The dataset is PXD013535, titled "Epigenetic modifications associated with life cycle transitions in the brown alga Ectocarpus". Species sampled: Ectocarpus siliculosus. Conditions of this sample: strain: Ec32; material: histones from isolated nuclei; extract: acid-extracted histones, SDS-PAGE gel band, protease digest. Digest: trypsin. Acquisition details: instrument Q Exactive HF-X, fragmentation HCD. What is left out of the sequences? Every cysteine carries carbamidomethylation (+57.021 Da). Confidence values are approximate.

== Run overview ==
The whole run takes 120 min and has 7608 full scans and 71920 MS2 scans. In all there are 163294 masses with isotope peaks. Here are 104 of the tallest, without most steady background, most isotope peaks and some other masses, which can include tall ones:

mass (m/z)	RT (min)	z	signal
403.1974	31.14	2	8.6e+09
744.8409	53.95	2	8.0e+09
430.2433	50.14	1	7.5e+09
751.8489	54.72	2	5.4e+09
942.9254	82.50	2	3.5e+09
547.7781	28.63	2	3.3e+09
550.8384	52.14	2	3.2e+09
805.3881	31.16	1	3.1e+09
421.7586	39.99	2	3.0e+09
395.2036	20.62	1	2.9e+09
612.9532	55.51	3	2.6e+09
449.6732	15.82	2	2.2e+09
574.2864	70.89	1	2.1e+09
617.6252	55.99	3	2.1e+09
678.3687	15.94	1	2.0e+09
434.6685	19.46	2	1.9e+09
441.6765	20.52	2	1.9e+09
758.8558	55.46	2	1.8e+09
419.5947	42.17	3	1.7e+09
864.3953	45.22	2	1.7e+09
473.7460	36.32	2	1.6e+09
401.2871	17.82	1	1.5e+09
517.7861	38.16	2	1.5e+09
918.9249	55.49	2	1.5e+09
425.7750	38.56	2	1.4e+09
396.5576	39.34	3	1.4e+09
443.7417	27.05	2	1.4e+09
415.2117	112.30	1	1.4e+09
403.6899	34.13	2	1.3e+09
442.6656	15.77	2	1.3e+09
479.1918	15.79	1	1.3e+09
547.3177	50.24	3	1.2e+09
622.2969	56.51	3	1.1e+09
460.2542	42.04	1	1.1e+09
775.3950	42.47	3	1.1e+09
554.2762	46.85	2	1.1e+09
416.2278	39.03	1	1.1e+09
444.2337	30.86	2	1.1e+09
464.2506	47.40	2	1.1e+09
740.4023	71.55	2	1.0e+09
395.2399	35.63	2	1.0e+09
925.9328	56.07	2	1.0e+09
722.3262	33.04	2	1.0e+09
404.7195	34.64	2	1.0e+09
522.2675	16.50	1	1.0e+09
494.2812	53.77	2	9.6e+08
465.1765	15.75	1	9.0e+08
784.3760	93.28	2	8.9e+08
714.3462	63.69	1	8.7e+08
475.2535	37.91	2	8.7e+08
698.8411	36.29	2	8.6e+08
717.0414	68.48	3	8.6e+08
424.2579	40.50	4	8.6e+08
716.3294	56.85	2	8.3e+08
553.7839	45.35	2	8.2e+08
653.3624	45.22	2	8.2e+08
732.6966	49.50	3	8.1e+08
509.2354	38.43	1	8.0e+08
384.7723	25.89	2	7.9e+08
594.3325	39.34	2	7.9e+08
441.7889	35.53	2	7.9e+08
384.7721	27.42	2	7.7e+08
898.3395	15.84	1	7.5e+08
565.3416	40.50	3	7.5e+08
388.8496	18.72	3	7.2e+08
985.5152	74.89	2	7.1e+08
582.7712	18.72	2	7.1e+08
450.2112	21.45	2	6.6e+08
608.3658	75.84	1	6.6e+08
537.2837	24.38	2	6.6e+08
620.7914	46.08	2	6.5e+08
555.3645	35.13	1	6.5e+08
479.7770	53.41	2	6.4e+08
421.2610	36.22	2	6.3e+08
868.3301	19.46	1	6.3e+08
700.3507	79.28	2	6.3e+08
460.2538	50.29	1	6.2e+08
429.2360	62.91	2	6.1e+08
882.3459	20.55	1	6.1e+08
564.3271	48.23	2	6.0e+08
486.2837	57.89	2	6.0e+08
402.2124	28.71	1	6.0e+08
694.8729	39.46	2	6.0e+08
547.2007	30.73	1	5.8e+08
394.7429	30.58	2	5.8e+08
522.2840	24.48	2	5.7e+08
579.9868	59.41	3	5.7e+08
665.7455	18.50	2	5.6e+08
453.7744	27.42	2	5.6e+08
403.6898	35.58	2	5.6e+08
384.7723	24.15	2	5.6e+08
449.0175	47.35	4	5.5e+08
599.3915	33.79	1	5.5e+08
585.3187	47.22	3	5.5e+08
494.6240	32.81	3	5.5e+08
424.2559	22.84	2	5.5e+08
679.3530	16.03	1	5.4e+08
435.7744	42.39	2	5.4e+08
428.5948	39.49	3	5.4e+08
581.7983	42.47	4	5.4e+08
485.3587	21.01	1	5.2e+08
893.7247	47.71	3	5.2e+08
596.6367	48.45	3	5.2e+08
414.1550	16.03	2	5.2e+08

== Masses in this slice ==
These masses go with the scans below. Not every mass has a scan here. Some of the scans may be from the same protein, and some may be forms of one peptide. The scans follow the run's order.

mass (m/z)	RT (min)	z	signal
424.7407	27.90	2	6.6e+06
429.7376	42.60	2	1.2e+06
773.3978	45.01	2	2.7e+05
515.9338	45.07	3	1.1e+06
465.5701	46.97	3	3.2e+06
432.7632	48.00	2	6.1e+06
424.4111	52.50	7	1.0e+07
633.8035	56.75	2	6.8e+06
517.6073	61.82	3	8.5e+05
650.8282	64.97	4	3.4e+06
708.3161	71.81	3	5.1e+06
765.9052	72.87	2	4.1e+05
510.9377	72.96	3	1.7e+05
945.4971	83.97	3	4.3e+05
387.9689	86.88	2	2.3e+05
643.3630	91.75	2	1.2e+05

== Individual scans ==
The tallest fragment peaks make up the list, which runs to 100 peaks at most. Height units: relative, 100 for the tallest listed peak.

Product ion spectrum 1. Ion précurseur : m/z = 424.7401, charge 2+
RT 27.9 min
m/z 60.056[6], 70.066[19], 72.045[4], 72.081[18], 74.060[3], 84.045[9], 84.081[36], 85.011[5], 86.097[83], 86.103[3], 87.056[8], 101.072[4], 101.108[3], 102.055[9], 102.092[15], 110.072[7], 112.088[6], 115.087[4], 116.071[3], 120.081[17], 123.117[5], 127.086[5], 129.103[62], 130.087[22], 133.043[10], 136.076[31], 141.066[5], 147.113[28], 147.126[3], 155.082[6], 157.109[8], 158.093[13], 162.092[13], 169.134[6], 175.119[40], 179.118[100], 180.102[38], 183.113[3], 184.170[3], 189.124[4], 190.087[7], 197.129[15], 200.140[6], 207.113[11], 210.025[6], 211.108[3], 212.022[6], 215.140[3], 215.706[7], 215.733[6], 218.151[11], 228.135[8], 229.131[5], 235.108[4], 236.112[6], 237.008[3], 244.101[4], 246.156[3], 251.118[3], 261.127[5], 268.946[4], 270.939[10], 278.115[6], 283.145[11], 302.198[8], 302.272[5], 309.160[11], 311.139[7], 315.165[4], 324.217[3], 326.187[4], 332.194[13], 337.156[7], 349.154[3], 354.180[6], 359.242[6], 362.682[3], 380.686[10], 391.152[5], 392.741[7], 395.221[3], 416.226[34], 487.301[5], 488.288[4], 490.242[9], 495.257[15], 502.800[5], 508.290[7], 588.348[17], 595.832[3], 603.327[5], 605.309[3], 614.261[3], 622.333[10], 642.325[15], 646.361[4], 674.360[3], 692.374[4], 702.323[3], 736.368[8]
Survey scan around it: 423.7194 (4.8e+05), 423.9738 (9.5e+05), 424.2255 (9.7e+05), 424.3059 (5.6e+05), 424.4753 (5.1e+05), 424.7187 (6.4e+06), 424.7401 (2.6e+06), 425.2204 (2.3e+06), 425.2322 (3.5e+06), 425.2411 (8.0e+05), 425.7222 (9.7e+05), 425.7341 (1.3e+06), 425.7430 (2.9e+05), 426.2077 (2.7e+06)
Sequences that fit:
1. RGFELAR | likely
Peak identities: 175.119 [y1], 246.156 [y2], 359.242 [y3], 488.288 [y4], 692.374 [y6], 490.242 [b4], 603.327 [b5], 674.360 [b6], 157.109 [y1-H2O], 158.093 [y1-NH3], 229.131 [y2-NH3], 416.226 [p-NH3++], 84.045 [Imm-E-H2O], 86.097 [Imm-L/I], 102.055 [Imm-E], 112.088 [Imm-R-NH3], 120.081 [Imm-F]

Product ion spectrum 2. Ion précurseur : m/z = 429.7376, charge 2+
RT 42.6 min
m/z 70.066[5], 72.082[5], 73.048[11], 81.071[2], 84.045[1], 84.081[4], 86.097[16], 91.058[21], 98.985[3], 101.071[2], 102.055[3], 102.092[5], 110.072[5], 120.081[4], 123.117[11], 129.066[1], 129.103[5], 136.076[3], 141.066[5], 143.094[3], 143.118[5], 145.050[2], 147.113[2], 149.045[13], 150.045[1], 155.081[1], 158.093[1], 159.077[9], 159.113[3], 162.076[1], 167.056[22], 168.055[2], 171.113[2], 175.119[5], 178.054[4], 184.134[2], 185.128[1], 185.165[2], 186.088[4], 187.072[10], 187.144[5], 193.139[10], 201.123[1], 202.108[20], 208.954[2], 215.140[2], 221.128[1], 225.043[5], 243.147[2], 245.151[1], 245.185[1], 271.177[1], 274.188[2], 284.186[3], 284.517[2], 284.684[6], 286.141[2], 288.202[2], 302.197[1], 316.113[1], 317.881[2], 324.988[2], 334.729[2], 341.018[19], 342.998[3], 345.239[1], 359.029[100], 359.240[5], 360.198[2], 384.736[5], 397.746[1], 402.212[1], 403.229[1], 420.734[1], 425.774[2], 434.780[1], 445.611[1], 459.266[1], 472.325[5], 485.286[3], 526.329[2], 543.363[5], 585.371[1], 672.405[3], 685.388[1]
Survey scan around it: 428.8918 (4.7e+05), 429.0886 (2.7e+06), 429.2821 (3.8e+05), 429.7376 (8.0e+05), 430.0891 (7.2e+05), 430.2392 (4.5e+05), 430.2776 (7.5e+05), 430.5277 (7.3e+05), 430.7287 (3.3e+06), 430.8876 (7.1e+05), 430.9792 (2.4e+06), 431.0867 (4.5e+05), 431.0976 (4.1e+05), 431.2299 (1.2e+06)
Sequences that fit: no confident match

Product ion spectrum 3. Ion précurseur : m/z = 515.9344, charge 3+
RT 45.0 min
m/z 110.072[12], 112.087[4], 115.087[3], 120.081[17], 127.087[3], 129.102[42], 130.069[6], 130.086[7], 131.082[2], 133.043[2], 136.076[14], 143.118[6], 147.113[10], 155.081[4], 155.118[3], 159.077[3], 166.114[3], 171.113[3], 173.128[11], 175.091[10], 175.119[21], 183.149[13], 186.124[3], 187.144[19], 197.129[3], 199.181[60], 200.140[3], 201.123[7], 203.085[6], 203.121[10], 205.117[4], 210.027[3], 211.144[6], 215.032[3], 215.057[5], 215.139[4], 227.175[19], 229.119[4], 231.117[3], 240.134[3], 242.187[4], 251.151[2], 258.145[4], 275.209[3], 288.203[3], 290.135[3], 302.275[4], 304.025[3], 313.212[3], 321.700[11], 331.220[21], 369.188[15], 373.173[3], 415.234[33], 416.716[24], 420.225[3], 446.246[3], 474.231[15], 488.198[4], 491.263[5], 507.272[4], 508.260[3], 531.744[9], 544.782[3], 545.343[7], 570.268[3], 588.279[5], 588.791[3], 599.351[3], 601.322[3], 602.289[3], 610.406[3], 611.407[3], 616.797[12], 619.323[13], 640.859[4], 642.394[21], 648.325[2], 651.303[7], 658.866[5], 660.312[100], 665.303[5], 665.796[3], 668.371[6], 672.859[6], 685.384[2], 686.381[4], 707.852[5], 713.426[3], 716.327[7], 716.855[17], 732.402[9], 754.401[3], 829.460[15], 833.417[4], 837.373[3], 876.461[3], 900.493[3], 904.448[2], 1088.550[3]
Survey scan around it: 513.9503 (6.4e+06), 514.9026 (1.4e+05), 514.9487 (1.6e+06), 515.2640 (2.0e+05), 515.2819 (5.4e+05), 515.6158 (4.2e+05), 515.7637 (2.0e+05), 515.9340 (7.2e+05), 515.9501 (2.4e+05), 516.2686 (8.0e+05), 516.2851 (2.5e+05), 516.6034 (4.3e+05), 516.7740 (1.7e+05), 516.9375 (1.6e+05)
Sequences that fit:
1. LLSGIDDVSAEDRR | confident
Peak identities: 175.119 [y1], 331.220 [y2], 166.114 [y2++], 446.246 [y3], 416.716 [y7++], 474.231 [y8++], 531.744 [y9++], 616.797 [y11++], 660.312 [y12++], 716.855 [y13++], 227.175 [b2], 313.212 [y2-H2O], 716.327 [y6-NH3], 651.303 [y12-H2O++], 707.852 [y13-H2O++], 199.181 [a2], 240.134 [int. LSG-H2O], 258.145 [int. LSG], 373.173 [int. SGID], 112.087 [Imm-R-NH3]

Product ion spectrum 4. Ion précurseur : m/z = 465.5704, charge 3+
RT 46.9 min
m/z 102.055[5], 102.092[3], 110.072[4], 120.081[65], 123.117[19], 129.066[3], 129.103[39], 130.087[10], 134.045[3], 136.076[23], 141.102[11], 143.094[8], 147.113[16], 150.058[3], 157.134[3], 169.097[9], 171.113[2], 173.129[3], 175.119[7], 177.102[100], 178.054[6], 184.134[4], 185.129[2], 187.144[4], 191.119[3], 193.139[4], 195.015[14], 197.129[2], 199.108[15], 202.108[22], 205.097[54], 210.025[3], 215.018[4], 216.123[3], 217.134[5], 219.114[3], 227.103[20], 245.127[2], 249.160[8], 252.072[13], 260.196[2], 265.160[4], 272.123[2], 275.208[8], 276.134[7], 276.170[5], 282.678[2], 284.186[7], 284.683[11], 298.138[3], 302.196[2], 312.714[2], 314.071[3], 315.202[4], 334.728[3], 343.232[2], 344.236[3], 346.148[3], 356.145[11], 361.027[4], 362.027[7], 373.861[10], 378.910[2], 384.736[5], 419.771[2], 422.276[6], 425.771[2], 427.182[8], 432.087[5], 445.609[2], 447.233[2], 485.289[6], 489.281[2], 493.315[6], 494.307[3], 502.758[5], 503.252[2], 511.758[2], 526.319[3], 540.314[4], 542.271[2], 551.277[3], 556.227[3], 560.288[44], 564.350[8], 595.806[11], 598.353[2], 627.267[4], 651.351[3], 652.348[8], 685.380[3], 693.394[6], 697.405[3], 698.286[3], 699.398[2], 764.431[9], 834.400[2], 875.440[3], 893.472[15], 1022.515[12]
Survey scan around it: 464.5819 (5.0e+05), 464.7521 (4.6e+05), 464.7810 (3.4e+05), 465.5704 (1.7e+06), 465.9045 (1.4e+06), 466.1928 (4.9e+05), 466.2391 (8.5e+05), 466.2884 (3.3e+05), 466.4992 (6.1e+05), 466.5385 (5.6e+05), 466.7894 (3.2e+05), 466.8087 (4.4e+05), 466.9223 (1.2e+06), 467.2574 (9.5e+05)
Sequences that fit:
1. GFAPEEAEAAFKK | confident
Peak identities: 147.113 [y1], 275.208 [y2], 422.276 [y3], 493.315 [y4], 564.350 [y5], 282.678 [y5++], 693.394 [y6], 764.431 [y7], 893.472 [y8], 1022.515 [y9], 511.758 [y9++], 560.288 [y10++], 373.861 [y10+++], 595.806 [y11++], 205.097 [b2], 276.134 [b3], 129.103 [y1-H2O], 130.087 [y1-NH3], 502.758 [y9-H2O++], 503.252 [y9-NH3++], 551.277 [y10-H2O++], 177.102 [a2], 141.102 [int. AP-CO], 169.097 [int. AP], 191.119 [int. FA-CO], 199.108 [int. PE-CO], 219.114 [int. FA], 227.103 [int. PE], 272.123 [int. AEA], 276.170 [int. FK], 298.138 [int. APE], 356.145 [int. PEE], 427.182 [int. APEE], 556.227 [int. PEEAE], 102.055 [Imm-E], 120.081 [Imm-F]

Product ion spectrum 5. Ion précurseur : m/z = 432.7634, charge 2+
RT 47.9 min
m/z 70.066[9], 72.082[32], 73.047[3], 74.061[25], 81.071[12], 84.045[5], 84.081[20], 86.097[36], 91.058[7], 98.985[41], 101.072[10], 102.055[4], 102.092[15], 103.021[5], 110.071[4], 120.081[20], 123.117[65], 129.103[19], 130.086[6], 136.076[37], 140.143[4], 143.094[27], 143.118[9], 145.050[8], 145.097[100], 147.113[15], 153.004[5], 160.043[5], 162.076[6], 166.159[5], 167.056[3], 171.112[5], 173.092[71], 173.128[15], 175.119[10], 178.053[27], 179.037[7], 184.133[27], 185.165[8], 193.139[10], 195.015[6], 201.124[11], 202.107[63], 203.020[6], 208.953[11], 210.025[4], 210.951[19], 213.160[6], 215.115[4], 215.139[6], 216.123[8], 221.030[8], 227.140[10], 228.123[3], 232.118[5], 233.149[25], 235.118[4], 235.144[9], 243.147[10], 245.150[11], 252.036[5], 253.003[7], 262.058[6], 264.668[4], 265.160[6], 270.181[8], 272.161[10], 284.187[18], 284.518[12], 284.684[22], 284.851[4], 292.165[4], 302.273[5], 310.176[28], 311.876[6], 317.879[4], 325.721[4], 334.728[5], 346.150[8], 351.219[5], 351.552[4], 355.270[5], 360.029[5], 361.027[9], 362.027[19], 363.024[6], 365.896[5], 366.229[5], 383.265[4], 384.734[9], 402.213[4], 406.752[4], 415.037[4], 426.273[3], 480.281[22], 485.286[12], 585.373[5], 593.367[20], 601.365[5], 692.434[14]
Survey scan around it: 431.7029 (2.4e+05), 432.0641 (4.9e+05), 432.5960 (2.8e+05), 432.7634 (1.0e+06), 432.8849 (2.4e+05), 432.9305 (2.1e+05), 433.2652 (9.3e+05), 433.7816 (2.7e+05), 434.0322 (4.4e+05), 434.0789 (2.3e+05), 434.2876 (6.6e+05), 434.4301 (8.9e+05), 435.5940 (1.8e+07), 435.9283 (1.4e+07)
Sequences that fit:
1. TAVLGLYK | confident
Peak identities: 147.113 [y1], 310.176 [y2], 480.281 [y4], 593.367 [y5], 692.434 [y6], 173.092 [b2], 272.161 [b3], 129.103 [y1-H2O], 130.086 [y1-NH3], 292.165 [y2-H2O], 74.061 [a1], 145.097 [a2], 270.181 [int. VLG], 383.265 [int. VLGL], 72.082 [Imm-V], 84.081 [Imm-K-NH3], 86.097 [Imm-L/I], 136.076 [Imm-Y]

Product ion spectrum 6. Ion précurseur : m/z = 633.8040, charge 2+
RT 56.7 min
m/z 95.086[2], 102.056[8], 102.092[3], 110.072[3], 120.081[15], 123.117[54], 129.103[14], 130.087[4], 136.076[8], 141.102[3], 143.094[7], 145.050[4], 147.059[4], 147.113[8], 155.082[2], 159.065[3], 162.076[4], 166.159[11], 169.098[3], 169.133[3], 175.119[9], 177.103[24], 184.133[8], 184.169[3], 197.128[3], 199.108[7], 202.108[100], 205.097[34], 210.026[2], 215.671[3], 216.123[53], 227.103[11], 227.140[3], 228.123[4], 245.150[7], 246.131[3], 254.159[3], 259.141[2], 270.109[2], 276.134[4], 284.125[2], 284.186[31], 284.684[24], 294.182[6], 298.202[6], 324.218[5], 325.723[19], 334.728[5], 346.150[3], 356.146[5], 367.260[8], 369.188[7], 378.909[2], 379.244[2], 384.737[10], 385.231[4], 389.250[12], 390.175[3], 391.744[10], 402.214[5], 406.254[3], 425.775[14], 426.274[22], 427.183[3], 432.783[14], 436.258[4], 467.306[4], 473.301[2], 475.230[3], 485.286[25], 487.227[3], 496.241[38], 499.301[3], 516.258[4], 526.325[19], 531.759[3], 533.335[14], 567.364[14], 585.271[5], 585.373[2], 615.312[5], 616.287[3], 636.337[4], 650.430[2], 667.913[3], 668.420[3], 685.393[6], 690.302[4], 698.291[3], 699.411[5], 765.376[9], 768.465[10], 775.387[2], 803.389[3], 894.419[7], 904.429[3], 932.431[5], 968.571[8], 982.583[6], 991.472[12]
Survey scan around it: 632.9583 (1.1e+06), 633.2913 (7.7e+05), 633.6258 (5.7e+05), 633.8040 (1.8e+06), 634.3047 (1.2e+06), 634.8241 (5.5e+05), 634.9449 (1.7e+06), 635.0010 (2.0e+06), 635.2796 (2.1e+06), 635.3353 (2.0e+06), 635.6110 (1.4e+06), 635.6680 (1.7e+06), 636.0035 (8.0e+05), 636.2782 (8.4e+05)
Against scan 4, the neutral mass is about 128.10 Da lighter. Shared peaks include that scan's b2, b3 and y1. Shifted by that mass: scan 4's y3 to 294.182 (y2 here), y5 to 436.258 (y4 here), y7 to 636.337 (y6 here), y8 to 765.376 (y7 here), y9 to 894.419 (y8 here).
Sequences that fit:
1. GFAPEEAEAAFK | confident
Peak identities: 147.113 [y1], 294.182 [y2], 436.258 [y4], 636.337 [y6], 765.376 [y7], 894.419 [y8], 991.472 [y9], 496.241 [y9++], 531.759 [y10++], 205.097 [b2], 276.134 [b3], 129.103 [y1-H2O], 130.087 [y1-NH3], 177.103 [a2], 102.056 [Imm-E], 120.081 [Imm-F]

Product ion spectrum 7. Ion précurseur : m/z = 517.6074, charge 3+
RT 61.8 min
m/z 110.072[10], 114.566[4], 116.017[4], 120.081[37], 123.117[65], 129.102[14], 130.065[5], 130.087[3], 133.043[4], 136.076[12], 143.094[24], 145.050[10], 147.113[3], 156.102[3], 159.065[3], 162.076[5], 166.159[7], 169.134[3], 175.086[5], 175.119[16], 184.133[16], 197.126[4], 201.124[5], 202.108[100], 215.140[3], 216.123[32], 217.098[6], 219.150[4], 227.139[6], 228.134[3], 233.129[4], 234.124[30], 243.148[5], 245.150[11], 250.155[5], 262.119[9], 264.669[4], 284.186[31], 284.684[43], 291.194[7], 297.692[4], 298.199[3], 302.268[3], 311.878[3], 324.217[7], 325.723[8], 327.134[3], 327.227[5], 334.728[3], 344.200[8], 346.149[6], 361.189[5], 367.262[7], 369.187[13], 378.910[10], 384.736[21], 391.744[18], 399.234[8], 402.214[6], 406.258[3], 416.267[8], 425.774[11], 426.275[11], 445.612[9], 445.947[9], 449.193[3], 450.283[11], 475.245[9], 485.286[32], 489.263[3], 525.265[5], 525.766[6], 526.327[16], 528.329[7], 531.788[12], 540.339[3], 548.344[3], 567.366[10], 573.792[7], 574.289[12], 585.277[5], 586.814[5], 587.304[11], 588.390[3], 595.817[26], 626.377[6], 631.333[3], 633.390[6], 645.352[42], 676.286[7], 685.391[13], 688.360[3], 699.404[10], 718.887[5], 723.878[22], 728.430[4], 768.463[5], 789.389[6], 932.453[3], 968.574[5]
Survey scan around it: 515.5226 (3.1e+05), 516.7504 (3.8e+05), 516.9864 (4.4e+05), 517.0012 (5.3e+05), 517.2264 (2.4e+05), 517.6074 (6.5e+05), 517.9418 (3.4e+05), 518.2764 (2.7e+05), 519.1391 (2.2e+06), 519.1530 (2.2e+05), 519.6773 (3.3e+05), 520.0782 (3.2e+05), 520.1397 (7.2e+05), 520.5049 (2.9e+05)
Sequences that fit:
1. NFVQIFDRDGAIR | confident
Peak identities: 175.119 [y1], 416.267 [y4], 344.200 [y6++], 475.245 [y8++], 531.788 [y9++], 595.817 [y10++], 645.352 [y11++], 718.887 [y12++], 262.119 [b2], 361.189 [b3], 399.234 [y4-NH3], 932.453 [y8-NH3], 586.814 [y10-H2O++], 587.304 [y10-NH3++], 234.124 [a2], 120.081 [Imm-F]

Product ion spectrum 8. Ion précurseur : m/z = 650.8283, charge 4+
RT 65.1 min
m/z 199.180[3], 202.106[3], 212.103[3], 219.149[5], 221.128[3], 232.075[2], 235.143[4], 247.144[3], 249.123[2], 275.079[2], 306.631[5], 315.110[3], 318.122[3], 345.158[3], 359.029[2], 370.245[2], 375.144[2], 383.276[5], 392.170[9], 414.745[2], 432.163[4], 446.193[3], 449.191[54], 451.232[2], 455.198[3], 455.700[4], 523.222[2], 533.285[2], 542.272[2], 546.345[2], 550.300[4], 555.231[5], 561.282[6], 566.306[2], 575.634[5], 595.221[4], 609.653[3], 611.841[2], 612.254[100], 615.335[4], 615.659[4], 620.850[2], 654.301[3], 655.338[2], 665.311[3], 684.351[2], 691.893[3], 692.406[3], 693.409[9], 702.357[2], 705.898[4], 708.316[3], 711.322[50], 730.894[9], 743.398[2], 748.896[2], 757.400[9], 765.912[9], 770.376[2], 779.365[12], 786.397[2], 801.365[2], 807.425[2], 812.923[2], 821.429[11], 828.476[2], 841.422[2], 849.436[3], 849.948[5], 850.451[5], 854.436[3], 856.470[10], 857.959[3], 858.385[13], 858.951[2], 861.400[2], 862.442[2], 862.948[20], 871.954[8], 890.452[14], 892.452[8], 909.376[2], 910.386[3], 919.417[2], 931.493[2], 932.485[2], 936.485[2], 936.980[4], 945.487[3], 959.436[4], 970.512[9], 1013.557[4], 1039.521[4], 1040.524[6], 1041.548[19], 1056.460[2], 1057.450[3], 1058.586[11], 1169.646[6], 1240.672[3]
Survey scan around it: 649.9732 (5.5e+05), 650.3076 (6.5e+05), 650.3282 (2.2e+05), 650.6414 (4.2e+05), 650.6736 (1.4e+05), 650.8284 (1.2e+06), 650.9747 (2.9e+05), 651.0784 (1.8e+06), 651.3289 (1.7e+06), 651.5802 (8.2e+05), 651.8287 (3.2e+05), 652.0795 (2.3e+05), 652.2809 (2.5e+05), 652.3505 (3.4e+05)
Sequences that fit: no reliable match
A peptide near this m/z would explain some peaks: RGM[Oxidation]SIM[Oxidation]NSFINDVFER [z=3] - 451.232 [y3], 550.300 [y4], 561.282 [b5], 708.316 [b6], 779.365 [y6], 892.452 [y7], 1039.521 [y8], 1056.460 [b9]

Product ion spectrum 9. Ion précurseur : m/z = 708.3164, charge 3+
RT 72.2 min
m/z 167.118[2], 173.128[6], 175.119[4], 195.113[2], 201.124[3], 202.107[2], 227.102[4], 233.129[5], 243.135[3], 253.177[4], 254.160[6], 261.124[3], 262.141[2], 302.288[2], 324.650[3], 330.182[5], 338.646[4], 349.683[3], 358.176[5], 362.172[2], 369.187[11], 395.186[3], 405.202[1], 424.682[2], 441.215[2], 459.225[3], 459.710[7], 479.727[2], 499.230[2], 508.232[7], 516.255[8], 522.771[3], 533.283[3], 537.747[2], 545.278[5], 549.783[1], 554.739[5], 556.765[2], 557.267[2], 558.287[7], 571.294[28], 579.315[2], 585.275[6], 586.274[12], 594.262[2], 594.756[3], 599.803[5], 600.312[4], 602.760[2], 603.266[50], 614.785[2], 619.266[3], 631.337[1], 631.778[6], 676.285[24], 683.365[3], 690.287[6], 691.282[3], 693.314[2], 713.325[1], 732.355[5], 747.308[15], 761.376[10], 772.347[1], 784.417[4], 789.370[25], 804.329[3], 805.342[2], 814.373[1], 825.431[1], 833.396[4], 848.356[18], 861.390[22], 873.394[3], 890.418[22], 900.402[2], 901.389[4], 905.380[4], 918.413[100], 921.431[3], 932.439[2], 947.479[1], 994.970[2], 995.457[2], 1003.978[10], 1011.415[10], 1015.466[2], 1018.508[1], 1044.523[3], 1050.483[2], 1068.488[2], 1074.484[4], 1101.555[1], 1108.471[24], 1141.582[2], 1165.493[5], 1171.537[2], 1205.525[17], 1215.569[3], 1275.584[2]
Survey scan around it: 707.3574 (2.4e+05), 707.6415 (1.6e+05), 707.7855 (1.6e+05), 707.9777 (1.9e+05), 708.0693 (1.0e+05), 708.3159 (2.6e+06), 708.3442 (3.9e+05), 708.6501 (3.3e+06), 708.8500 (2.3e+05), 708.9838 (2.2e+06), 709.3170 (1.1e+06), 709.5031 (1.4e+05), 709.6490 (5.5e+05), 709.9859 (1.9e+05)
Sequences that fit: unassigned

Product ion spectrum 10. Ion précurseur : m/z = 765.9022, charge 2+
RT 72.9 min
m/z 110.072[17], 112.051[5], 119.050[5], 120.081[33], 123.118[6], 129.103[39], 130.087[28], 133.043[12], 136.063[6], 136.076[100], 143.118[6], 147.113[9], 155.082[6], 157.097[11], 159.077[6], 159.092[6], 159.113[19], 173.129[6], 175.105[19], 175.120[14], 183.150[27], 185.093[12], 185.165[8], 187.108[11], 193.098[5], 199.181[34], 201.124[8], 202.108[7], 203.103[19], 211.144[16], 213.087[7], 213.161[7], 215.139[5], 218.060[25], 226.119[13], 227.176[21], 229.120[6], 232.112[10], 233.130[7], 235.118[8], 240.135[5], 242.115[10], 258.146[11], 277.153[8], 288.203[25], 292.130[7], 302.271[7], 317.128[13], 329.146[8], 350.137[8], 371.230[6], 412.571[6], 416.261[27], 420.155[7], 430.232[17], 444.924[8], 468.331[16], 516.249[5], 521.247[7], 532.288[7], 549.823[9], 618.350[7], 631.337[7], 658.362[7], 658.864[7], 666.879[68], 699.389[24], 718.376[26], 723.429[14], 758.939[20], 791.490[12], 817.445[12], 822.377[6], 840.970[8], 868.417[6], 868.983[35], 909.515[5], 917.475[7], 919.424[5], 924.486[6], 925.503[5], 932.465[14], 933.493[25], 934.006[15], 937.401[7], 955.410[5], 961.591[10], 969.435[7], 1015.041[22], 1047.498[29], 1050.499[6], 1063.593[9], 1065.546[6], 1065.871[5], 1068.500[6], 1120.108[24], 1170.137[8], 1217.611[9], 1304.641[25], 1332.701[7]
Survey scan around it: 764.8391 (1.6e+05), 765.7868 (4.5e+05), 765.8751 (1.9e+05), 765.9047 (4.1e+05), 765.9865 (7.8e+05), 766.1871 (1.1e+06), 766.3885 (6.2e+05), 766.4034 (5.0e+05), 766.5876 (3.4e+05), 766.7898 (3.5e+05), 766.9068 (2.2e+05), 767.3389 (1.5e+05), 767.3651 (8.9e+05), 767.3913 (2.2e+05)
Sequences that fit:
1. LLSGIDDVSVEDLR | confident
Peak identities: 175.120 [y1], 288.203 [y2], 631.337 [y5], 718.376 [y6], 817.445 [y7], 932.465 [y8], 1047.498 [y9], 1217.611 [y11], 1304.641 [y12], 227.176 [b2], 371.230 [b4], 199.181 [a2]

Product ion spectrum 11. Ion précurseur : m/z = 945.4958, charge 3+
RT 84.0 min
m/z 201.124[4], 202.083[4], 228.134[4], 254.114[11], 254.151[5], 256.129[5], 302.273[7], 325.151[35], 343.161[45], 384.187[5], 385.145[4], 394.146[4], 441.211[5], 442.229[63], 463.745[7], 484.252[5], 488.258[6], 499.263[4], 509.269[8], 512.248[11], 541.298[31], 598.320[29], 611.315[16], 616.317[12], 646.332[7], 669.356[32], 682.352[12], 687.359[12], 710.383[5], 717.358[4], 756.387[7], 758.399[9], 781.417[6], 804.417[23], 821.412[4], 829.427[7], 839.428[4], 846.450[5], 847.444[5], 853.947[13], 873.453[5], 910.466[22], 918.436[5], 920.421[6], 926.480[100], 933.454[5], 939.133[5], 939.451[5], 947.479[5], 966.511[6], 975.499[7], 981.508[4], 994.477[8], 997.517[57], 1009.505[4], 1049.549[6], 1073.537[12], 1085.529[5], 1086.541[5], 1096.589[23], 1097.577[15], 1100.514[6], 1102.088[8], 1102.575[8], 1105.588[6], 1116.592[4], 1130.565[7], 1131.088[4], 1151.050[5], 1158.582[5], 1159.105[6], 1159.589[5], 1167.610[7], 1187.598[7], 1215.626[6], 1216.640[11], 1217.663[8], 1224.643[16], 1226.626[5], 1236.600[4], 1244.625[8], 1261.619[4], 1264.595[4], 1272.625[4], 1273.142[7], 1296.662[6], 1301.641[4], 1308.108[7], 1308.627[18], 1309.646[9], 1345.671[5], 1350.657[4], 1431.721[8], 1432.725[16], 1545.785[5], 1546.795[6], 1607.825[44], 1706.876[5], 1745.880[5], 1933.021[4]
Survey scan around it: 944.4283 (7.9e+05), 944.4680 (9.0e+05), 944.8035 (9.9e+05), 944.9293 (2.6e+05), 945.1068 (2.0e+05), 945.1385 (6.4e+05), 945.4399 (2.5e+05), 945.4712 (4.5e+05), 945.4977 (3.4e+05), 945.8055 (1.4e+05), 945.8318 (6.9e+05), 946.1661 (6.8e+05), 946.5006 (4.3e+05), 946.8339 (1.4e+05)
Sequences that fit:
1. [Acetyl]-AASAVVGASTASIVPTGGAGAVAPAAAGAGAGGAR | confident
Peak identities: 488.258 [y6], 616.317 [y8], 687.359 [y9], 829.427 [y11], 926.480 [y12], 463.745 [y12++], 997.517 [y13], 499.263 [y13++], 1096.589 [y14], 1224.643 [y16], 1607.825 [y21], 804.417 [y21++], 853.947 [y22++], 343.161 [b4], 442.229 [b5], 541.298 [b6], 598.320 [b7], 669.356 [b8], 756.387 [b9], 254.114 [b3-H2O], 325.151 [b4-H2O], 839.428 [b10-H2O], 910.466 [b11-H2O], 201.124 [int. SI], 228.134 [int. VGA], 256.129 [int. PTG], 384.187 [int. PTGGA], 441.211 [int. PTGGAG]

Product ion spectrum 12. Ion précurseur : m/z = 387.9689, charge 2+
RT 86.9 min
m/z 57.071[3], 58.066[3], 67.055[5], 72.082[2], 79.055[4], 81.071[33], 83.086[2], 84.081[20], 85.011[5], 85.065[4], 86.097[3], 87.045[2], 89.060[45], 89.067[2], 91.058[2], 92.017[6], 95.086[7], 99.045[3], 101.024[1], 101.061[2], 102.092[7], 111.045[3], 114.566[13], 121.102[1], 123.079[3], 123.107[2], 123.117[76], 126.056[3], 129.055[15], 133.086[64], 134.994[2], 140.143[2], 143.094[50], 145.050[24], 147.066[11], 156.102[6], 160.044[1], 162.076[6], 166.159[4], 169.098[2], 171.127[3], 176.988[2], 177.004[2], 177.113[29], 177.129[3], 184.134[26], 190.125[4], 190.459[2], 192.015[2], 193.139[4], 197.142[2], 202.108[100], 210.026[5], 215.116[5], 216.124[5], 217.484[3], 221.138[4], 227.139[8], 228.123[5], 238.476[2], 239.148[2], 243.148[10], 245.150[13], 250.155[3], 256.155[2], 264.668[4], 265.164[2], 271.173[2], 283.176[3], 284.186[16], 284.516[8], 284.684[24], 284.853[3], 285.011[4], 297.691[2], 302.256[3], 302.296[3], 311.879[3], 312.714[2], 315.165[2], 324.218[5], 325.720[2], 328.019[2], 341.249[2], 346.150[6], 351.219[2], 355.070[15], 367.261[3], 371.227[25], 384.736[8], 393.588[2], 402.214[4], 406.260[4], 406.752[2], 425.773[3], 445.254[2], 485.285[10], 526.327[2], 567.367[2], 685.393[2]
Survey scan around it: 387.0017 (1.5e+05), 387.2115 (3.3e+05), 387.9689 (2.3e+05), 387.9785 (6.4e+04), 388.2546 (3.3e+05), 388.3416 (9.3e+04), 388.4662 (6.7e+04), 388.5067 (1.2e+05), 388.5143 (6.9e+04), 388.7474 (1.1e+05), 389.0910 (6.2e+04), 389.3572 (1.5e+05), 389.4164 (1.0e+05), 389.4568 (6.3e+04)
Sequences that fit: unknown

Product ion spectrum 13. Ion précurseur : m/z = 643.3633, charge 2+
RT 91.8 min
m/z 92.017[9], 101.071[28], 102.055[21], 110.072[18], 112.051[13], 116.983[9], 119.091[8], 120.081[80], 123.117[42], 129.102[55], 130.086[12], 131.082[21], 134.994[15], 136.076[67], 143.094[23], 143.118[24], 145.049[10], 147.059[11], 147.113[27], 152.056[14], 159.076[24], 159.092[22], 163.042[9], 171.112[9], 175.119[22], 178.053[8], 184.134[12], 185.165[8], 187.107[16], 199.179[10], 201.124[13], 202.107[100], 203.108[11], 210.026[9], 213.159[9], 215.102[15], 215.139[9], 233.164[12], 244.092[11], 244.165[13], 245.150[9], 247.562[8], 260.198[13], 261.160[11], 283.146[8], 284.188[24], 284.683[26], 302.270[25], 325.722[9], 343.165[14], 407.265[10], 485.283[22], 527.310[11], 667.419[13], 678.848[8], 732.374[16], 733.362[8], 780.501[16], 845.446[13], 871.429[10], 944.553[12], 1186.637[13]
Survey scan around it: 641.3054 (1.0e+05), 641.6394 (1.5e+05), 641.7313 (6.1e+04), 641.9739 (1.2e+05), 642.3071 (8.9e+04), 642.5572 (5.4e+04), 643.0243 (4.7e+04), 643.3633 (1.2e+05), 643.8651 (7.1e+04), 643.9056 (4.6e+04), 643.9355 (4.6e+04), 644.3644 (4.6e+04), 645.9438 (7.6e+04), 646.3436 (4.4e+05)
Sequences that fit:
1. VDQYLFIFLK | confident
Peak identities: 147.113 [y1], 260.198 [y2], 407.265 [y3], 667.419 [y5], 780.501 [y6], 1186.637 [y9], 215.102 [b2], 343.165 [b3], 129.102 [y1-H2O], 130.086 [y1-NH3], 187.107 [a2], 101.071 [Imm-Q], 120.081 [Imm-F], 136.076 [Imm-Y]

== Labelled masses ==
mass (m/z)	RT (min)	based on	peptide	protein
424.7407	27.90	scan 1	RGFELAR (uncertain)	Complex 1 LYR protein domain-containing protein (D7FRV6), if the peptide is right
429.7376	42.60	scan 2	unassigned	-
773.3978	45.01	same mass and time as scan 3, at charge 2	LLSGIDDVSAEDRR	Ankyrin repeat protein (D8LIS0)
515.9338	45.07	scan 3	LLSGIDDVSAEDRR	Ankyrin repeat protein (D8LIS0)
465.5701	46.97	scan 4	GFAPEEAEAAFKK	Complex 1 LYR protein domain-containing protein (D7FRV6)
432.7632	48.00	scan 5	TAVLGLYK	Complex 1 LYR protein domain-containing protein (D7FRV6)
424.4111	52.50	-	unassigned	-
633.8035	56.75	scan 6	GFAPEEAEAAFK	Complex 1 LYR protein domain-containing protein (D7FRV6)
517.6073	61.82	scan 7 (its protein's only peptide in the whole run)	NFVQIFDRDGAIR	choline-phosphate cytidylyltransferase (D8LPY9) (rests on one peptide)
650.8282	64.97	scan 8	unassigned	-
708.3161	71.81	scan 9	unassigned	-
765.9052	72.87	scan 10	LLSGIDDVSVEDLR	Ankyrin repeat protein (D8LIS0)
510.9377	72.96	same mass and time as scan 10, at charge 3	LLSGIDDVSVEDLR	Ankyrin repeat protein (D8LIS0)
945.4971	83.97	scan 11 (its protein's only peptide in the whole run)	[Acetyl]-AASAVVGASTASIVPTGGAGAVAPAAAGAGAGGAR	Uncharacterized protein (D7FZ47) (rests on one peptide)
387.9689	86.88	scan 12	unassigned	-
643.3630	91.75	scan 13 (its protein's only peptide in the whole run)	VDQYLFIFLK	Autophagy-related protein3 (D7FLZ2) (rests on one peptide)

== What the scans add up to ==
- Scans 3 and 10: 2 peptides of Ankyrin repeat protein (Esi_0224_0029, D8LIS0). These scans cover residues 521-534 and 557-570 of its 1298 residues.
- Scans 4, 5 and 6: 3 peptides of Complex 1 LYR protein domain-containing protein (Esi_0221_0016, D7FRV6). These scans cover residues 7-14 and 45-57 of its 88 residues. Scan 1 may belong here too.